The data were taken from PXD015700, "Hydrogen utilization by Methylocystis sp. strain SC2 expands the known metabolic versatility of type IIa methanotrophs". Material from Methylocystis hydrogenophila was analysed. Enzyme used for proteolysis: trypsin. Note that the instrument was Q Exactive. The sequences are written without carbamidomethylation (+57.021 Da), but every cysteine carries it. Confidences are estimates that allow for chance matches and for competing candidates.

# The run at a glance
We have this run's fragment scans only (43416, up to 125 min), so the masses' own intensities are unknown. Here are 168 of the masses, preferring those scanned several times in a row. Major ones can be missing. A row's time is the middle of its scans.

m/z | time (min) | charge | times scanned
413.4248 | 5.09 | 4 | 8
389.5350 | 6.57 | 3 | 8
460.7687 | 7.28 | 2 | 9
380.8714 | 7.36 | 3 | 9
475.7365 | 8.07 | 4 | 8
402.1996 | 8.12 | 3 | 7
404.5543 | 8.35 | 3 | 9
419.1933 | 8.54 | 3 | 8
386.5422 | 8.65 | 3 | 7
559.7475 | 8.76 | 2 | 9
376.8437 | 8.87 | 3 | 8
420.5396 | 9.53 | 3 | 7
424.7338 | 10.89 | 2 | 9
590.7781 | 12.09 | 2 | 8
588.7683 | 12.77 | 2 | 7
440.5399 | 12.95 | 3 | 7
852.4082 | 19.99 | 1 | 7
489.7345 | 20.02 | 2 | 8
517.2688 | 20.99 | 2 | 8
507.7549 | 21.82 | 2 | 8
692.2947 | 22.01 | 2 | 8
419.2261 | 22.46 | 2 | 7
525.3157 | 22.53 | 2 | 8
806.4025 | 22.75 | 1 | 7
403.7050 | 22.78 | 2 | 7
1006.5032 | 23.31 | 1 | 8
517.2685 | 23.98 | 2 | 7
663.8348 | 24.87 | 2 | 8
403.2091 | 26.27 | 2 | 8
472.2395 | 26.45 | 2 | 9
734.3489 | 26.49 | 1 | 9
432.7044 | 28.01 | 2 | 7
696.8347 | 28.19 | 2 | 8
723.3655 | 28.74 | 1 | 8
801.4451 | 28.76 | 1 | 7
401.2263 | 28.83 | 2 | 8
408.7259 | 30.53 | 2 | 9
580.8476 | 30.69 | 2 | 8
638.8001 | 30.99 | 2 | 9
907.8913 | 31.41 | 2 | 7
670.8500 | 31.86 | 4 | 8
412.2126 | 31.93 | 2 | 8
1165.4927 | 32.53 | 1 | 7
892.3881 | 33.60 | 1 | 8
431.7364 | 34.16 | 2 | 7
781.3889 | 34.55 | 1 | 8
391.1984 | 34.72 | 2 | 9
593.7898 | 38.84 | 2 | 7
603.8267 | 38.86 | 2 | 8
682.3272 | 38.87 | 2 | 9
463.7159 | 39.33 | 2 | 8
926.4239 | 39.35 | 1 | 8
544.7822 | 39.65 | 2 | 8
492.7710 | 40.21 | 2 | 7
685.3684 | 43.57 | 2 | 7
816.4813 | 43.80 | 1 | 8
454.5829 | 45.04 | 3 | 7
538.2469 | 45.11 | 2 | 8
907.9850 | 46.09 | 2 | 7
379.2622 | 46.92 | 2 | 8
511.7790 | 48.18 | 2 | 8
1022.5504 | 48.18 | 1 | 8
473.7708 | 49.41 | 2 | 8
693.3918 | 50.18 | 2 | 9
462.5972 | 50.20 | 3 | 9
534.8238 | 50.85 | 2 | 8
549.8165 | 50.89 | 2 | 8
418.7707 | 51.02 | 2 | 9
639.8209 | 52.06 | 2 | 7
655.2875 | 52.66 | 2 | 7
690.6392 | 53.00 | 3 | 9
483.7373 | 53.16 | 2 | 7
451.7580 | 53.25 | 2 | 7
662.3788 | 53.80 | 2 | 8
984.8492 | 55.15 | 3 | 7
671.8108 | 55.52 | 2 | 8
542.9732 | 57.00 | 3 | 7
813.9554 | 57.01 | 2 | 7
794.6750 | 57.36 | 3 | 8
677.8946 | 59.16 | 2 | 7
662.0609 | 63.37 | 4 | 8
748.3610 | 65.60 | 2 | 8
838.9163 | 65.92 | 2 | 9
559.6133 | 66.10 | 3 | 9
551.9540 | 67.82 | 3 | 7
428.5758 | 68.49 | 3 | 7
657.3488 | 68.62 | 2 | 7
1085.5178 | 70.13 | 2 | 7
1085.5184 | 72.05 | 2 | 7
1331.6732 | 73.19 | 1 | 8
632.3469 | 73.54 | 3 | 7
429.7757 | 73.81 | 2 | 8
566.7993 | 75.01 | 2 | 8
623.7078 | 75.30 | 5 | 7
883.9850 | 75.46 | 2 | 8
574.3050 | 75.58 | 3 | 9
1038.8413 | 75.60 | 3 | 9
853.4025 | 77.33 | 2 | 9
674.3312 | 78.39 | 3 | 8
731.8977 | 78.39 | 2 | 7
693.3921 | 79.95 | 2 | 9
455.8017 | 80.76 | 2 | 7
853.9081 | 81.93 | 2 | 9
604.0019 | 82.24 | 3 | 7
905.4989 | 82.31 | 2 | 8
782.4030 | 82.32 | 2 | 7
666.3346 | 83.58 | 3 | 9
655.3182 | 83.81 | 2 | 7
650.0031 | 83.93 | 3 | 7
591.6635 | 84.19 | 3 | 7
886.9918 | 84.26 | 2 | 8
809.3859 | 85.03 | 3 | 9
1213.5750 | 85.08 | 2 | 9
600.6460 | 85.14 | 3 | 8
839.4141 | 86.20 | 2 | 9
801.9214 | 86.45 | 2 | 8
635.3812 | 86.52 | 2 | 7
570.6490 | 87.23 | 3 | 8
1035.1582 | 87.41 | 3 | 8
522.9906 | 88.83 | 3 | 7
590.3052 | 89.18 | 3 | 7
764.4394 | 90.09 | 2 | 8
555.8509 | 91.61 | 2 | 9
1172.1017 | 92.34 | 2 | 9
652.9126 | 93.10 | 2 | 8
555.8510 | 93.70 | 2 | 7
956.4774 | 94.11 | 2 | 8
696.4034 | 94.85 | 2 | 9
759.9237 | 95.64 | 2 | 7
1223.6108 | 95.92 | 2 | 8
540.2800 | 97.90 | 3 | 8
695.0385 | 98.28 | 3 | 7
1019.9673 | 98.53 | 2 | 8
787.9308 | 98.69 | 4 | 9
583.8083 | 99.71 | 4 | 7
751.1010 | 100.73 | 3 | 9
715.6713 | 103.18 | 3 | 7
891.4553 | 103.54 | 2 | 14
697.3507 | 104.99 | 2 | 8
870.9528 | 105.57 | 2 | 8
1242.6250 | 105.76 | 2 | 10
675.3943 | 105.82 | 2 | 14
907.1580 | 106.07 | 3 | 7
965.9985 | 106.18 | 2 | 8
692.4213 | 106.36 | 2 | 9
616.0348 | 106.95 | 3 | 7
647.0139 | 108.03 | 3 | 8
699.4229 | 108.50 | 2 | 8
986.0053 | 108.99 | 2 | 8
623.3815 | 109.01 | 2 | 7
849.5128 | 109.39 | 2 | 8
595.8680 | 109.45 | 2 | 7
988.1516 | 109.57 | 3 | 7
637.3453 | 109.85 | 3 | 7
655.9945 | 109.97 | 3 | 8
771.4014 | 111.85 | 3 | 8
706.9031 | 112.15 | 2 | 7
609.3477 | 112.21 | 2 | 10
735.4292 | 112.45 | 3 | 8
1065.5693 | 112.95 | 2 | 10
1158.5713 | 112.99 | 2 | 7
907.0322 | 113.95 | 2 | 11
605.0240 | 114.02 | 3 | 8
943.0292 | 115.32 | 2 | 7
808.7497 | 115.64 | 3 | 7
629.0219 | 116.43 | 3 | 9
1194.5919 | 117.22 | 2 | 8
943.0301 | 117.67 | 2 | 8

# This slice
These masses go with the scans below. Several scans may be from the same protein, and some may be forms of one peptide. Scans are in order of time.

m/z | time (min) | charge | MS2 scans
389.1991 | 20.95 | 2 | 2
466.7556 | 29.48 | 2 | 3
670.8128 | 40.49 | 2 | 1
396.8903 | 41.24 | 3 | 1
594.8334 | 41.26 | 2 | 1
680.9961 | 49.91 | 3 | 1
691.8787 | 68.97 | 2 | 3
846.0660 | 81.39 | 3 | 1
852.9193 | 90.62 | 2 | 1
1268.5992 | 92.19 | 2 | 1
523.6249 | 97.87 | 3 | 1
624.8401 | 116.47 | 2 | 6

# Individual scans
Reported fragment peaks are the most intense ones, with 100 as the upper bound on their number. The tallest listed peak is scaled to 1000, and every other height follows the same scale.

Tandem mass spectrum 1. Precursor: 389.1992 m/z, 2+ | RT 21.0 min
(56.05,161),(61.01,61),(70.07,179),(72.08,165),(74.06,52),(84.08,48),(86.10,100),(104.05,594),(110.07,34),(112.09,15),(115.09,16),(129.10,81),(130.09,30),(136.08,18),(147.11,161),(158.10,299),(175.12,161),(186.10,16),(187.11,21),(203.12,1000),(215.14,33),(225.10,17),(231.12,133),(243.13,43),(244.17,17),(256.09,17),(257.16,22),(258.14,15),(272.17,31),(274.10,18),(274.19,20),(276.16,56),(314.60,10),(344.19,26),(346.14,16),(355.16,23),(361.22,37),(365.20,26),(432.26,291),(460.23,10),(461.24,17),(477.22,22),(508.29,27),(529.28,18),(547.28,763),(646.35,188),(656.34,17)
Proposed peptides:
1. MVDASVR - 99%
From: ATP synthase subunit delta (atpH, A0ABX6ELT2, Methylocystis rosea)
Fragment annotation: {"175.12": "y1 +R", "274.19": "y2 +V", "361.22": "y3 +S", "432.26": "y4 +A", "547.28": "y5 +D", "646.35": "y6 +V", "231.12": "b2 +MV", "346.14": "b3 +D", "257.16": "y2-NH3", "344.19": "y3-NH3", "529.28": "y5-H2O", "203.12": "a2", "187.11": "internal SV", "256.09": "internal DAS-H2O", "258.14": "internal ASV", "274.10": "internal DAS", "72.08": "immonium V", "104.05": "immonium M", "112.09": "immonium R-NH3"}

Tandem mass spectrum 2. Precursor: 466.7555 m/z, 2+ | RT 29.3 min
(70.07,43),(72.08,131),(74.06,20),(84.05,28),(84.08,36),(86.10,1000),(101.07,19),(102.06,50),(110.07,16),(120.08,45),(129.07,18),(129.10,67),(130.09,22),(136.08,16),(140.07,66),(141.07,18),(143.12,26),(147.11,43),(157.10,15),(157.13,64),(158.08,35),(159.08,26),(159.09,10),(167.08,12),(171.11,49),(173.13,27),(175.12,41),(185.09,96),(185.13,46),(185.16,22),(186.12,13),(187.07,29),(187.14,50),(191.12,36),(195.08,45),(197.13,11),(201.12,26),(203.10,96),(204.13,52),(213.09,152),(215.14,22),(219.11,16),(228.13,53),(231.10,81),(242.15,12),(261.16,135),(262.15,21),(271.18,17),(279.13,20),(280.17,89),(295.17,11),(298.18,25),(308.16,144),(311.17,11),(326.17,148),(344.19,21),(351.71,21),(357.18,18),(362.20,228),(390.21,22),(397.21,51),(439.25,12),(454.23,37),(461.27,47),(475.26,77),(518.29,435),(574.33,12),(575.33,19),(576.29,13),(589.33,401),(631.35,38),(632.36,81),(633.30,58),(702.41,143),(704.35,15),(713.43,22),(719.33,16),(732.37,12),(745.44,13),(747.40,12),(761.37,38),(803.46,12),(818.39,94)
Proposed peptides:
1. ETLAGVTGGK - 99%
From: ATP synthase subunit delta (atpH, A0ABX6ELT2, Methylocystis rosea)
Fragment annotation: {"147.11": "y1 +K", "204.13": "y2 +G", "261.16": "y3 +G", "362.20": "y4 +T", "461.27": "y5 +V", "518.29": "y6 +G", "589.33": "y7 +A", "295.17": "y7²⁺", "702.41": "y8 +L", "351.71": "y8²⁺", "803.46": "y9 +T", "231.10": "b2 +ET", "129.10": "y1-H2O", "130.09": "y1-NH3", "186.12": "y2-H2O", "344.19": "y4-H2O", "213.09": "b2-H2O", "326.17": "b3-H2O", "397.21": "b4-H2O", "454.23": "b5-H2O", "102.06": "a1", "203.10": "a2", "101.07": "internal AG-CO", "129.07": "internal AG", "141.07": "internal TG-H2O", "157.10": "internal GV", "157.13": "internal LA-CO", "159.08": "internal TG", "173.13": "internal VT-CO", "185.13": "internal LA", "187.14": "internal TL-CO", "197.13": "internal TL-H2O", "201.12": "internal VT", "215.14": "internal TL", "242.15": "internal LAG", "72.08": "immonium V", "74.06": "immonium T", "84.05": "immonium E-H2O", "84.08": "immonium K-NH3", "86.10": "immonium L/I"}
Further peaks fit a co-eluting peptide: LGGAGWQSR, 2+, precursor 466.24. Ions: b2 171.11, y1 175.12, b3 228.13, y2 262.15, y3 390.21, y4 576.29, y6 704.35, y7 761.37, y8 818.39

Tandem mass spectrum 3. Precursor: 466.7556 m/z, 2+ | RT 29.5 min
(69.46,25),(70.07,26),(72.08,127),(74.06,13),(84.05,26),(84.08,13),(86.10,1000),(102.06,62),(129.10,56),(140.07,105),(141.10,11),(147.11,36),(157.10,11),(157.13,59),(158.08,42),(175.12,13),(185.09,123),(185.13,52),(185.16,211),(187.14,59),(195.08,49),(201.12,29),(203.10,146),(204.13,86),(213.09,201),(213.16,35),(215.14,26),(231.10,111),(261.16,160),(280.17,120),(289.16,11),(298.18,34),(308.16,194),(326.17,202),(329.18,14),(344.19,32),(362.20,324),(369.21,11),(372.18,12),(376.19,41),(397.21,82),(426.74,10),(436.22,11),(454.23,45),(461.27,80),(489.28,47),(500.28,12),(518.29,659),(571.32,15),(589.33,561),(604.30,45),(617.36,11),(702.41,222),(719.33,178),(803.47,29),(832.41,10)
Same precursor as scan 2 and at about the same time. The peaks in common include scan 2's y2, y3, y4, y5, y6, y7, y8 and y9.
Proposed peptides:
1. ETLAGVTGGK - 99%
From: ATP synthase subunit delta (atpH, A0ABX6ELT2, Methylocystis rosea)
Fragment annotation: {"147.11": "y1 +K", "204.13": "y2 +G", "261.16": "y3 +G", "362.20": "y4 +T", "461.27": "y5 +V", "518.29": "y6 +G", "589.33": "y7 +A", "702.41": "y8 +L", "803.47": "y9 +T", "231.10": "b2 +ET", "129.10": "y1-H2O", "500.28": "y6-H2O", "571.32": "y7-H2O", "213.09": "b2-H2O", "326.17": "b3-H2O", "397.21": "b4-H2O", "454.23": "b5-H2O", "102.06": "a1", "203.10": "a2", "157.10": "internal GV", "157.13": "internal LA-CO", "185.13": "internal LA", "187.14": "internal TL-CO", "201.12": "internal VT", "215.14": "internal TL", "329.18": "internal AGVT", "72.08": "immonium V", "74.06": "immonium T", "84.05": "immonium E-H2O", "84.08": "immonium K-NH3", "86.10": "immonium L/I"}

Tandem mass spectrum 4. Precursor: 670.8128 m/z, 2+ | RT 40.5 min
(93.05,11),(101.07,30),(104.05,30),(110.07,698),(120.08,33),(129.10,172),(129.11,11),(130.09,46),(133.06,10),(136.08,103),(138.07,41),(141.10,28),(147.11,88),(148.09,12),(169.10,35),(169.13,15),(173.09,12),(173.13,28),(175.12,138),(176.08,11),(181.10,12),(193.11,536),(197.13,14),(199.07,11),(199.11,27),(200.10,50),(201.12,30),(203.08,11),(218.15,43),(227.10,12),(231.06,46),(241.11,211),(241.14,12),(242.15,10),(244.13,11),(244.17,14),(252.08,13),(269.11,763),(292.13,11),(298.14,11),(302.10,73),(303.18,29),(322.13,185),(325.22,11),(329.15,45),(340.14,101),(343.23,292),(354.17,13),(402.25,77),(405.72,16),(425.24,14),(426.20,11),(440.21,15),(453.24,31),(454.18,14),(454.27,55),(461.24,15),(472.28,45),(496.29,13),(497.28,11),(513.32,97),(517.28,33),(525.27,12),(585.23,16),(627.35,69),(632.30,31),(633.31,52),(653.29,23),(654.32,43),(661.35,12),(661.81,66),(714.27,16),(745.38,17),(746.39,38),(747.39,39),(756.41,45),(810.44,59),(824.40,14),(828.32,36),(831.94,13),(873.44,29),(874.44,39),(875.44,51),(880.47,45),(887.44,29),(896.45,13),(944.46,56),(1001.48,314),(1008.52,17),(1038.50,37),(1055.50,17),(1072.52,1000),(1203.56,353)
Proposed peptides:
1. HMAGGMENPLGAR - 99%
From: L,D-transpeptidase (F7D13_04715, A0ABX6EFI3, Methylocystis rosea)
Fragment annotation: {"175.12": "y1 +R", "303.18": "y3 +GA", "513.32": "y5 +PL", "756.41": "y7 +EN", "887.44": "y8 +M", "944.46": "y9 +G", "1001.48": "y10 +G", "1072.52": "y11 +A", "1203.56": "y12 +M", "269.11": "b2 +HM", "340.14": "b3 +A", "454.18": "b5 +GG", "585.23": "b6 +M", "714.27": "b7 +E", "828.32": "b8 +N", "496.29": "y5-NH3", "1055.50": "y11-NH3", "322.13": "b3-H2O", "241.11": "a2", "661.81": "precursor-H2O²⁺", "203.08": "internal MA", "242.15": "internal LGA", "104.05": "immonium M", "110.07": "immonium H"}

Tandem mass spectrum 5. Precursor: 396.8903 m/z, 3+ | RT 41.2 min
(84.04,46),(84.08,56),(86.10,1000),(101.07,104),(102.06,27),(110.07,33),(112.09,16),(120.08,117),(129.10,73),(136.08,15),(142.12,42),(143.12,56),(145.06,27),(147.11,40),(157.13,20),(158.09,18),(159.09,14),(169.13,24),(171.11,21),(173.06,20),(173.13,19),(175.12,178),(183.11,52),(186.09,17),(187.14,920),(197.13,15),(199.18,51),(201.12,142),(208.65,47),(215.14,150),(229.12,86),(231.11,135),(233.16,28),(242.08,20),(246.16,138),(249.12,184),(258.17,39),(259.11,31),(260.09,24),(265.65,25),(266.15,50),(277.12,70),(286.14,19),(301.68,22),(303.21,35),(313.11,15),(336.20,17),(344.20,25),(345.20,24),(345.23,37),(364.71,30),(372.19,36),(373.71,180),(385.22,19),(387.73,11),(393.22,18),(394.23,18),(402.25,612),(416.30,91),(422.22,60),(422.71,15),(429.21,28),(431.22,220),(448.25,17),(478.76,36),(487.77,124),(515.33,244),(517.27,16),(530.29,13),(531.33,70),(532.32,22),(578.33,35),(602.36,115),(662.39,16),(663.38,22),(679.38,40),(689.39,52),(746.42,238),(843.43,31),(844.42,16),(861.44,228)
Proposed peptides:
1. TLLDGSADLKR - 99%
From: ATP synthase subunit delta (atpH, A0ABX6ELT2, Methylocystis rosea)
Fragment annotation: {"175.12": "y1 +R", "303.21": "y2 +K", "416.30": "y3 +L", "208.65": "y3²⁺", "602.36": "y5 +AD", "301.68": "y5²⁺", "689.39": "y6 +S", "746.42": "y7 +G", "373.71": "y7²⁺", "861.44": "y8 +D", "431.22": "y8²⁺", "487.77": "y9²⁺ +L", "215.14": "b2 +TL", "158.09": "y1-NH3", "336.20": "y6-H2O²⁺", "364.71": "y7-H2O²⁺", "843.43": "y8-H2O", "844.42": "y8-NH3", "422.22": "y8-H2O²⁺", "422.71": "y8-NH3²⁺", "478.76": "y9-H2O²⁺", "197.13": "b2-H2O", "187.14": "a2", "145.06": "internal GS", "173.06": "internal DG", "242.08": "internal DGS-H2O", "260.09": "internal DGS", "286.14": "internal LDG", "84.08": "immonium K-NH3", "86.10": "immonium L/I", "112.09": "immonium R-NH3"}

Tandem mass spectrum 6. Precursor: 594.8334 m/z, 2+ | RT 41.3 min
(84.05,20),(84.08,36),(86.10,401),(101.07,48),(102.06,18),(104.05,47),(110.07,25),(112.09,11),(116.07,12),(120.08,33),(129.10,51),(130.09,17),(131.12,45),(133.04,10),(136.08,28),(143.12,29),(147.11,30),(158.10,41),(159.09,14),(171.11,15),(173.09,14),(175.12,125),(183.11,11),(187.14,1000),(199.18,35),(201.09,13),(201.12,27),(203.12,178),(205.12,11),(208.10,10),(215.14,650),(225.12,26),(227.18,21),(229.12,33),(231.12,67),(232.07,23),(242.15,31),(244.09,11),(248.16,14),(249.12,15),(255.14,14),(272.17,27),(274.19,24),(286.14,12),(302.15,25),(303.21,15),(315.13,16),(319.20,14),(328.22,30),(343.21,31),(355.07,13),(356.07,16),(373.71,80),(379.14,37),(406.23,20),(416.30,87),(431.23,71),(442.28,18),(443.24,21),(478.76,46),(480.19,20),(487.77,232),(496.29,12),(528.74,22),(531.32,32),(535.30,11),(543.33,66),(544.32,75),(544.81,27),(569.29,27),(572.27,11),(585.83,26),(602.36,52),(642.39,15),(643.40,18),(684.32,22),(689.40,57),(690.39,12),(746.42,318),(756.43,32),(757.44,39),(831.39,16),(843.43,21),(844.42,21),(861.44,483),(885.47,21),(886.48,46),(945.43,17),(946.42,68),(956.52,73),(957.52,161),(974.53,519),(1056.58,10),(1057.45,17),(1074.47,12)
Same neutral mass as scan 5, in a different charge state and at about the same time. The peaks in common include scan 5's y3, y5, y6, y7, y7²⁺, y8, y8²⁺ and y9²⁺.
Proposed peptides:
1. TLLDGSADLKR - 99%
From: ATP synthase subunit delta (atpH, A0ABX6ELT2, Methylocystis rosea)
Fragment annotation: {"175.12": "y1 +R", "303.21": "y2 +K", "416.30": "y3 +L", "531.32": "y4 +D", "602.36": "y5 +A", "689.40": "y6 +S", "746.42": "y7 +G", "373.71": "y7²⁺", "861.44": "y8 +D", "431.23": "y8²⁺", "974.53": "y9 +L", "487.77": "y9²⁺", "215.14": "b2 +TL", "328.22": "b3 +L", "843.43": "y8-H2O", "844.42": "y8-NH3", "956.52": "y9-H2O", "478.76": "y9-H2O²⁺", "535.30": "y10-H2O²⁺", "569.29": "b6-H2O", "187.14": "a2", "585.83": "precursor-H2O²⁺", "199.18": "internal LL-CO", "201.12": "internal LD-CO", "227.18": "internal LL", "229.12": "internal LD", "286.14": "internal LDG", "84.08": "immonium K-NH3", "86.10": "immonium L/I", "112.09": "immonium R-NH3"}

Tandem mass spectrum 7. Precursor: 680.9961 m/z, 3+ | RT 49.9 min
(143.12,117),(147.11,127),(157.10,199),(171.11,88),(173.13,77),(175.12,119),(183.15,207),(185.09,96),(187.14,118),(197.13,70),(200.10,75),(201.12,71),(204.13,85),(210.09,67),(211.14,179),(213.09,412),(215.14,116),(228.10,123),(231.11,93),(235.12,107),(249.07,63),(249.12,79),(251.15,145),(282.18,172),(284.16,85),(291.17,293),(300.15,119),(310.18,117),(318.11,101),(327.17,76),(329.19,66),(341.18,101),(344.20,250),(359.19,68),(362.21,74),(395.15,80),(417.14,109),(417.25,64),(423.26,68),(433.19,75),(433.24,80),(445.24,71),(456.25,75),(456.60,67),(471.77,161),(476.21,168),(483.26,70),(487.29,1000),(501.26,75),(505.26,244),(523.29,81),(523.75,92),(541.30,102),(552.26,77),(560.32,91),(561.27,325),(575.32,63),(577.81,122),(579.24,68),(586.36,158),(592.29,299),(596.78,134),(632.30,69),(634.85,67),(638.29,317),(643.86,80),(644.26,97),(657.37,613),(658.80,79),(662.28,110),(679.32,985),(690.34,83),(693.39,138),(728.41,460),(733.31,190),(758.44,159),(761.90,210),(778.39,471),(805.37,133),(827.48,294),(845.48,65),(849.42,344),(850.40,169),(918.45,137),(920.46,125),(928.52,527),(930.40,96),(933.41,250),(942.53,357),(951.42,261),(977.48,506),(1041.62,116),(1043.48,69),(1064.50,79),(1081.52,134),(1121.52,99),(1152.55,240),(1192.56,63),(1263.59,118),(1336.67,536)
Proposed peptides:
1. IHGSNEPDTIGAAVSSGCIR - 99%
From: L,D-transpeptidase (F7D13_04715, A0ABX6EFI3, Methylocystis rosea)
Fragment annotation: {"175.12": "y1 +R", "505.26": "y4 +GCI", "592.29": "y5 +S", "679.32": "y6 +S", "778.39": "y7 +V", "849.42": "y8 +A", "920.46": "y9 +A", "977.48": "y10 +G", "251.15": "b2 +IH", "638.29": "b6", "951.42": "b9 +PDT", "476.21": "b9²⁺", "1064.50": "b10 +I", "1121.52": "b11 +G", "561.27": "b11²⁺", "1192.56": "b12 +A", "596.78": "b12²⁺", "1263.59": "b13 +A", "632.30": "b13²⁺", "933.41": "b9-H2O", "523.75": "b10-H2O²⁺", "552.26": "b11-H2O²⁺", "200.10": "internal GAA"}

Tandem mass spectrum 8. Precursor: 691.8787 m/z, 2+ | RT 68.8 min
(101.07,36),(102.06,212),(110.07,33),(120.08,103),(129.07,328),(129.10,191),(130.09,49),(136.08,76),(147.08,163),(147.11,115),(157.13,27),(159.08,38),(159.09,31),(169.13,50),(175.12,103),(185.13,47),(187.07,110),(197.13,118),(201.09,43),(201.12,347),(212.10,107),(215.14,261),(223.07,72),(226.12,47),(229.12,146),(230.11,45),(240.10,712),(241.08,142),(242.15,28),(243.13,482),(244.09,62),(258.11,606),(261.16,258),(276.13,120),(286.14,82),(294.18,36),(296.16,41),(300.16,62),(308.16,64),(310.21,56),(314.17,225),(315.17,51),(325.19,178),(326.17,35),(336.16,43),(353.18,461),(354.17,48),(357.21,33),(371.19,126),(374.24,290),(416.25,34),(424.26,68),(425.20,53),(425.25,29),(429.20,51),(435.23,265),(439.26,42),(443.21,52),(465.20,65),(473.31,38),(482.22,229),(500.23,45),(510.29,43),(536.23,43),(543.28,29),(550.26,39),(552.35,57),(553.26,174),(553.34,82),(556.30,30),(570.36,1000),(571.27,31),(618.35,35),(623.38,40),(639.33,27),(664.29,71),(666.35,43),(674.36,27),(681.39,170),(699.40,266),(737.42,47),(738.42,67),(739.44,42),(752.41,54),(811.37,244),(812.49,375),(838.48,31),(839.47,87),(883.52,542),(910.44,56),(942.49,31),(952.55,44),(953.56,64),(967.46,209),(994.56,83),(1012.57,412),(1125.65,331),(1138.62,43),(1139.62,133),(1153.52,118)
Proposed peptides: no confident match

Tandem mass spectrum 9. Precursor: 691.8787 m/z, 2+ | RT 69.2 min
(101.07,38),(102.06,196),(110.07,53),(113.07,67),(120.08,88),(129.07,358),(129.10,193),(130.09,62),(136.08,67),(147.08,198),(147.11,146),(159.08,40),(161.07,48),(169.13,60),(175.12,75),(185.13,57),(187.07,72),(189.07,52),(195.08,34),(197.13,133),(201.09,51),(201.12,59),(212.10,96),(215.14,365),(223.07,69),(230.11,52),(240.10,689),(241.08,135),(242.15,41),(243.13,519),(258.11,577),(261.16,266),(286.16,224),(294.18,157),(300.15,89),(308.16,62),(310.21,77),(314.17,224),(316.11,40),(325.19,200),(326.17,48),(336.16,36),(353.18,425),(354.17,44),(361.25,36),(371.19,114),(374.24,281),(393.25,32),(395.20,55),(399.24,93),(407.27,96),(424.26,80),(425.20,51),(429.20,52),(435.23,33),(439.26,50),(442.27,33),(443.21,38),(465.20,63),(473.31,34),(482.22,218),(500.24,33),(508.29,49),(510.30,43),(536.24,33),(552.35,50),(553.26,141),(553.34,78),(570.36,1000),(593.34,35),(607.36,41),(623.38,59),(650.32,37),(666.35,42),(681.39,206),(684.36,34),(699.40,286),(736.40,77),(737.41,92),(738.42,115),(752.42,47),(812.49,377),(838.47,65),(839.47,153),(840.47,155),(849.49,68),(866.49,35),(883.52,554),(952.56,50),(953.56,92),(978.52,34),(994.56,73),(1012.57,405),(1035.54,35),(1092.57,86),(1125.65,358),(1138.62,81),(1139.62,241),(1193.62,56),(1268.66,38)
Proposed peptides: no reliable match

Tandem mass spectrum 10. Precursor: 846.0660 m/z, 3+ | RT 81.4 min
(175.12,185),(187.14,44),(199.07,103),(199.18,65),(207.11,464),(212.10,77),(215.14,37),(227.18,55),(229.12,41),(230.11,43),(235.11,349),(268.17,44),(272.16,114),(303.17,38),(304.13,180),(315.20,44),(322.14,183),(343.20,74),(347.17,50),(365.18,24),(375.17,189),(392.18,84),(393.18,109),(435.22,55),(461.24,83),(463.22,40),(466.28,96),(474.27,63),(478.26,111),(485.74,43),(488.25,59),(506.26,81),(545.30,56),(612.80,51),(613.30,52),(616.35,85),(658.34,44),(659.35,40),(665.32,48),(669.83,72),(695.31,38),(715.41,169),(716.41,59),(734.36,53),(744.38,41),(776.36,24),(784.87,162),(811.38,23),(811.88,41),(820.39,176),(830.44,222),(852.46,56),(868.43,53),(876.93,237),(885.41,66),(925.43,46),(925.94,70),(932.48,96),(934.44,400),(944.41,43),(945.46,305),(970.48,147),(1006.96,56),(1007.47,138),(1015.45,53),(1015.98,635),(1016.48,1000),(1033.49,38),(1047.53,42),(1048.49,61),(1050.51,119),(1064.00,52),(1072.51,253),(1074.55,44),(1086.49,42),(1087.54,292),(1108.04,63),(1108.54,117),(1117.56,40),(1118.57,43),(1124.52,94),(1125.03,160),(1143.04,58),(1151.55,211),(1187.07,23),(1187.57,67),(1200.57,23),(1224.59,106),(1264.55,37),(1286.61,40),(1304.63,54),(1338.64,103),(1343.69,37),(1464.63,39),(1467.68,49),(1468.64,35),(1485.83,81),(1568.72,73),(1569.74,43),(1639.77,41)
Proposed peptides:
1. YASALYDLATENHAADDVAAALDR - 99%
From: ATP synthase subunit delta (atpH, A0ABX6ELT2, Methylocystis rosea)
Fragment annotation: {"175.12": "y1 +R", "474.27": "y4 +ALD", "545.30": "y5 +A", "616.35": "y6 +A", "715.41": "y7 +V", "830.44": "y8 +D", "945.46": "y9 +D", "1087.54": "y11 +AA", "1224.59": "y12 +H", "612.80": "y12²⁺", "1338.64": "y13 +N", "669.83": "y13²⁺", "1467.68": "y14 +E", "1568.72": "y15 +T", "784.87": "y15²⁺", "1639.77": "y16 +A", "820.39": "y16²⁺", "876.93": "y17²⁺ +L", "934.44": "y18²⁺ +D", "1015.98": "y19²⁺ +Y", "1072.51": "y20²⁺ +L", "1108.04": "y21²⁺ +A", "1151.55": "y22²⁺ +S", "1187.07": "y23²⁺ +A", "235.11": "b2 +YA", "322.14": "b3 +S", "393.18": "b4 +A", "506.26": "b5 +L", "776.36": "y15-NH3²⁺", "811.38": "y16-H2O²⁺", "811.88": "y16-NH3²⁺", "925.43": "y18-H2O²⁺", "925.94": "y18-NH3²⁺", "1006.96": "y19-H2O²⁺", "1007.47": "y19-NH3²⁺", "1064.00": "y20-NH3²⁺", "1143.04": "y22-NH3²⁺", "304.13": "b3-H2O", "375.17": "b4-H2O", "488.25": "b5-H2O", "207.11": "a2", "365.18": "a4", "478.26": "a5", "212.10": "internal ASA-H2O", "229.12": "internal DL", "230.11": "internal ASA", "272.16": "internal SAL", "343.20": "internal ASAL", "392.18": "internal LYD", "435.22": "internal SALY", "463.22": "internal ALYD", "613.30": "y12²⁺+i", "1016.48": "y19²⁺+i", "1108.54": "y21²⁺+i"}

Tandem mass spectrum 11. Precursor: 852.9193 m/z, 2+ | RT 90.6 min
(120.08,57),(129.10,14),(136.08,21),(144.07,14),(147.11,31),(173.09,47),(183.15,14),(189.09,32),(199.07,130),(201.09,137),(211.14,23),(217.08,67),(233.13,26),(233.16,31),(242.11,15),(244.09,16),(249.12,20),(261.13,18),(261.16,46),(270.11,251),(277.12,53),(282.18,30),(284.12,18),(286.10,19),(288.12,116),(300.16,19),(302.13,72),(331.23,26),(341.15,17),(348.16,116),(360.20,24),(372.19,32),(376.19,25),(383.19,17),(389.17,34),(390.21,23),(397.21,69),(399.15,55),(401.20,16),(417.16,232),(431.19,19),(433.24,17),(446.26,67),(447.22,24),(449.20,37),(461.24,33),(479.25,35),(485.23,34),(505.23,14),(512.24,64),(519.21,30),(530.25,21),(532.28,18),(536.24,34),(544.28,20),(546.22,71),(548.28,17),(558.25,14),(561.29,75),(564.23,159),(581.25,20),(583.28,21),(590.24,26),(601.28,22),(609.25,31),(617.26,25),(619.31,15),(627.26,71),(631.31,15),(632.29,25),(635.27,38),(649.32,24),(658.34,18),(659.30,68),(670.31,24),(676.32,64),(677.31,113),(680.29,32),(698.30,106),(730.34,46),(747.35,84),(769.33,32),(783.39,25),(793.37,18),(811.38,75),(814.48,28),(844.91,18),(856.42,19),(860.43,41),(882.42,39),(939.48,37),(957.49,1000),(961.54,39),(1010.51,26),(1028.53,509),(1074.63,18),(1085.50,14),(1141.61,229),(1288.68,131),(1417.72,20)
Proposed peptides: none found

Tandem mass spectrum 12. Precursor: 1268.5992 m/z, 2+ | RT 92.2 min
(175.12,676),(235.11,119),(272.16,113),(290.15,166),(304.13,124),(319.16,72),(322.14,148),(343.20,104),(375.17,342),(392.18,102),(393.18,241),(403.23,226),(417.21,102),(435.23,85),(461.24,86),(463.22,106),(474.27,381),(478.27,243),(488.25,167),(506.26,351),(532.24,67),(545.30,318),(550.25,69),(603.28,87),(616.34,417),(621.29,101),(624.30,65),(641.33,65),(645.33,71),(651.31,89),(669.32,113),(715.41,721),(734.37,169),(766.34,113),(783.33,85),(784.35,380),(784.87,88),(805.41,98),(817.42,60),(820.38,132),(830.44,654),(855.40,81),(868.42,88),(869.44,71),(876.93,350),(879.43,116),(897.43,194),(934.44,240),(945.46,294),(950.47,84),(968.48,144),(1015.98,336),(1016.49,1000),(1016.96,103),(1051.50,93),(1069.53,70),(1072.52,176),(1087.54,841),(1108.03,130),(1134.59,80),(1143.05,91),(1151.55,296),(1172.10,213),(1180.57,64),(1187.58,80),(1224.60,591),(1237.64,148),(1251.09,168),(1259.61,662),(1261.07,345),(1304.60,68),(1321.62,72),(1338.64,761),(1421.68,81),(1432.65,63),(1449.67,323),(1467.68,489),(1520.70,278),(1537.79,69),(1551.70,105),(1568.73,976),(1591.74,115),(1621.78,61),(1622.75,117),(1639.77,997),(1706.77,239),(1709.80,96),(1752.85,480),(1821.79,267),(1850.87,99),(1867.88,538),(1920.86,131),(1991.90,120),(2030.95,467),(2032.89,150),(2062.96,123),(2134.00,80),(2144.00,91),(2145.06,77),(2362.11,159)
Same neutral mass as scan 10, in a different charge state, but 11 min later. The peaks in common include scan 10's y16, y16²⁺, y17²⁺, y18²⁺, y19²⁺, y20²⁺, y21²⁺ and y22²⁺.
Proposed peptides:
1. YASALYDLATENHAADDVAAALDR - 99%
From: ATP synthase subunit delta (atpH, A0ABX6ELT2, Methylocystis rosea)
Fragment annotation: {"175.12": "y1 +R", "290.15": "y2 +D", "403.23": "y3 +L", "474.27": "y4 +A", "545.30": "y5 +A", "616.34": "y6 +A", "715.41": "y7 +V", "830.44": "y8 +D", "945.46": "y9 +D", "1016.49": "y10 +A", "1087.54": "y11 +A", "1224.60": "y12 +H", "1338.64": "y13 +N", "1467.68": "y14 +E", "1568.73": "y15 +T", "784.87": "y15²⁺", "1639.77": "y16 +A", "820.38": "y16²⁺", "1752.85": "y17 +L", "876.93": "y17²⁺", "1867.88": "y18 +D", "934.44": "y18²⁺", "2030.95": "y19 +Y", "1015.98": "y19²⁺", "1072.52": "y20²⁺ +L", "1108.03": "y21²⁺ +A", "1151.55": "y22²⁺ +S", "235.11": "b2 +YA", "322.14": "b3 +S", "393.18": "b4 +A", "506.26": "b5 +L", "669.32": "b6 +Y", "784.35": "b7 +D", "897.43": "b8 +L", "968.48": "b9 +A", "1069.53": "b10 +T", "1449.67": "b13 +ENH", "1520.70": "b14 +A", "1591.74": "b15 +A", "1706.77": "b16 +D", "1821.79": "b17 +D", "1920.86": "b18 +V", "1991.90": "b19 +A", "1321.62": "y13-NH3", "1551.70": "y15-NH3", "1622.75": "y16-NH3", "868.42": "y17-NH3²⁺", "304.13": "b3-H2O", "375.17": "b4-H2O", "488.25": "b5-H2O", "651.31": "b6-H2O", "766.34": "b7-H2O", "879.43": "b8-H2O", "1051.50": "b10-H2O", "478.27": "a5", "641.33": "a6", "869.44": "a8", "272.16": "internal SAL", "343.20": "internal ASAL", "392.18": "internal LYD", "435.23": "internal SALY", "463.22": "internal ALYD"}

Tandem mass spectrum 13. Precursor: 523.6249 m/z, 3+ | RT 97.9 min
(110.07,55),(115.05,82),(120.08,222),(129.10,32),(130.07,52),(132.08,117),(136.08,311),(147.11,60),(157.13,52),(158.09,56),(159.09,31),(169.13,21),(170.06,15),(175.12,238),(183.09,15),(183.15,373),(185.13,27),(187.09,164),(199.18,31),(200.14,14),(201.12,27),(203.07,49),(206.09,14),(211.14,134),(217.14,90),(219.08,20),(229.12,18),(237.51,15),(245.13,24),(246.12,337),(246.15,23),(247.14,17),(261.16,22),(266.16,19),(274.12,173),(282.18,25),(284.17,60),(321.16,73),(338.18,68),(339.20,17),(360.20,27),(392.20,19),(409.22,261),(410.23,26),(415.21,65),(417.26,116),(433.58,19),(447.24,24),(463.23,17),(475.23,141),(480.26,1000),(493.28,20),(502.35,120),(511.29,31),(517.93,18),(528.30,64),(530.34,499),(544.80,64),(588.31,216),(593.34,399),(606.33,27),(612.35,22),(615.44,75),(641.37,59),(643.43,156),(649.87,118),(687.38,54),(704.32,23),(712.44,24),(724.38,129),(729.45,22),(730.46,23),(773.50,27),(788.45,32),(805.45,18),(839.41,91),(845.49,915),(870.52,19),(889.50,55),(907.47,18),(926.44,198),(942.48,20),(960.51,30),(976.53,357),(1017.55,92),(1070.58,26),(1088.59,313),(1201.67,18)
Proposed peptides:
1. R(+14.02)LFVISDMIAAYR - 55%
From: ATP synthase subunit delta (atpH, A0ABX6ELT2, Methylocystis rosea), if the peptide is right
Fragment annotation: {"175.12": "y1 +R", "338.18": "y2 +Y", "409.22": "y3 +A", "480.26": "y4 +A", "593.34": "y5 +I", "724.38": "y6 +M", "839.41": "y7 +D", "926.44": "y8 +S", "530.34": "b4", "643.43": "b5 +I", "730.46": "b6 +S", "845.49": "b7 +D", "976.53": "b8 +M", "158.09": "y1-NH3", "321.16": "y2-NH3", "392.20": "y3-NH3", "463.23": "y4-NH3", "712.44": "b6-H2O", "502.35": "a4", "615.44": "a5", "157.13": "internal IA-CO", "185.13": "internal IA", "201.12": "internal IS", "203.07": "internal SD", "217.14": "internal MI-CO", "245.13": "internal MI", "247.14": "internal FV", "261.16": "internal LF", "120.08": "immonium F", "136.08": "immonium Y"}

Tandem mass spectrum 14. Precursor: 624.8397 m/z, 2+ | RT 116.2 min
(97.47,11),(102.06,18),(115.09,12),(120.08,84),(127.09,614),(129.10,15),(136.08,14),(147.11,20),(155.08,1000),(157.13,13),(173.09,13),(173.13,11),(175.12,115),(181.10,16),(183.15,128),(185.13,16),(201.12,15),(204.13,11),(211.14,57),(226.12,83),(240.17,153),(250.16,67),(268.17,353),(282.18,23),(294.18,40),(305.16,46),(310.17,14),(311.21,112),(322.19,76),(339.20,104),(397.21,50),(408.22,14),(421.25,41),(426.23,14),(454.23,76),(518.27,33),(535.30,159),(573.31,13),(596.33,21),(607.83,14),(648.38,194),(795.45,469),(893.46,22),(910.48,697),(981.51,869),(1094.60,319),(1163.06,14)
Proposed peptides:
1. GPLADFLNVFR - 99%
From: L,D-transpeptidase (F7D13_04715, A0ABX6EFI3, Methylocystis rosea)
Fragment annotation: {"175.12": "y1 +R", "322.19": "y2 +F", "421.25": "y3 +V", "535.30": "y4 +N", "648.38": "y5 +L", "795.45": "y6 +F", "910.48": "y7 +D", "981.51": "y8 +A", "1094.60": "y9 +L", "596.33": "y10²⁺ +P", "155.08": "b2 +GP", "268.17": "b3 +L", "339.20": "b4 +A", "454.23": "b5 +D", "305.16": "y2-NH3", "518.27": "y4-NH3", "250.16": "b3-H2O", "127.09": "a2", "240.17": "a3", "311.21": "a4", "426.23": "a5", "157.13": "internal LA-CO", "183.15": "internal PL-CO", "185.13": "internal LA", "211.14": "internal PL", "282.18": "internal PLA", "397.21": "internal PLAD", "120.08": "immonium F"}

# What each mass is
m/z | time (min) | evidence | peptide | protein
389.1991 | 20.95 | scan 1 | MVDASVR | atpH
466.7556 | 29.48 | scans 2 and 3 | ETLAGVTGGK | atpH
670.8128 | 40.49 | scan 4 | HMAGGMENPLGAR | L,D-transpeptidase (A0ABX6EFI3)
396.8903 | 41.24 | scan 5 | TLLDGSADLKR | atpH
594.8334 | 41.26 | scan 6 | TLLDGSADLKR | atpH
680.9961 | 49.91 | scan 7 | IHGSNEPDTIGAAVSSGCIR | L,D-transpeptidase (A0ABX6EFI3)
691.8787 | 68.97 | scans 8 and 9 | not assigned | -
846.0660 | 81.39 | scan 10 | YASALYDLATENHAADDVAAALDR | atpH
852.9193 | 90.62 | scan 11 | not assigned | -
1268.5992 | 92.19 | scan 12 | YASALYDLATENHAADDVAAALDR | atpH
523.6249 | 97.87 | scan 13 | R(+14.02)LFVISDMIAAYR (uncertain) | atpH, if the peptide is right
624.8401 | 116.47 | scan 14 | GPLADFLNVFR | L,D-transpeptidase (A0ABX6EFI3)

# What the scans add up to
- Scans 1, 2, 3, 5, 6, 10 and 12: 4 peptides of ATP synthase subunit delta (atpH, A0ABX6ELT2, Methylocystis rosea). These scans cover residues 15-38, 41-51, 134-143 and 167-173 of its 187 residues. Scan 13 may belong here too.
- Scans 4, 7 and 14: 3 peptides of L,D-transpeptidase (F7D13_04715, A0ABX6EFI3, Methylocystis rosea). These scans cover residues 30-40, 124-136 and 147-166 of its 189 residues.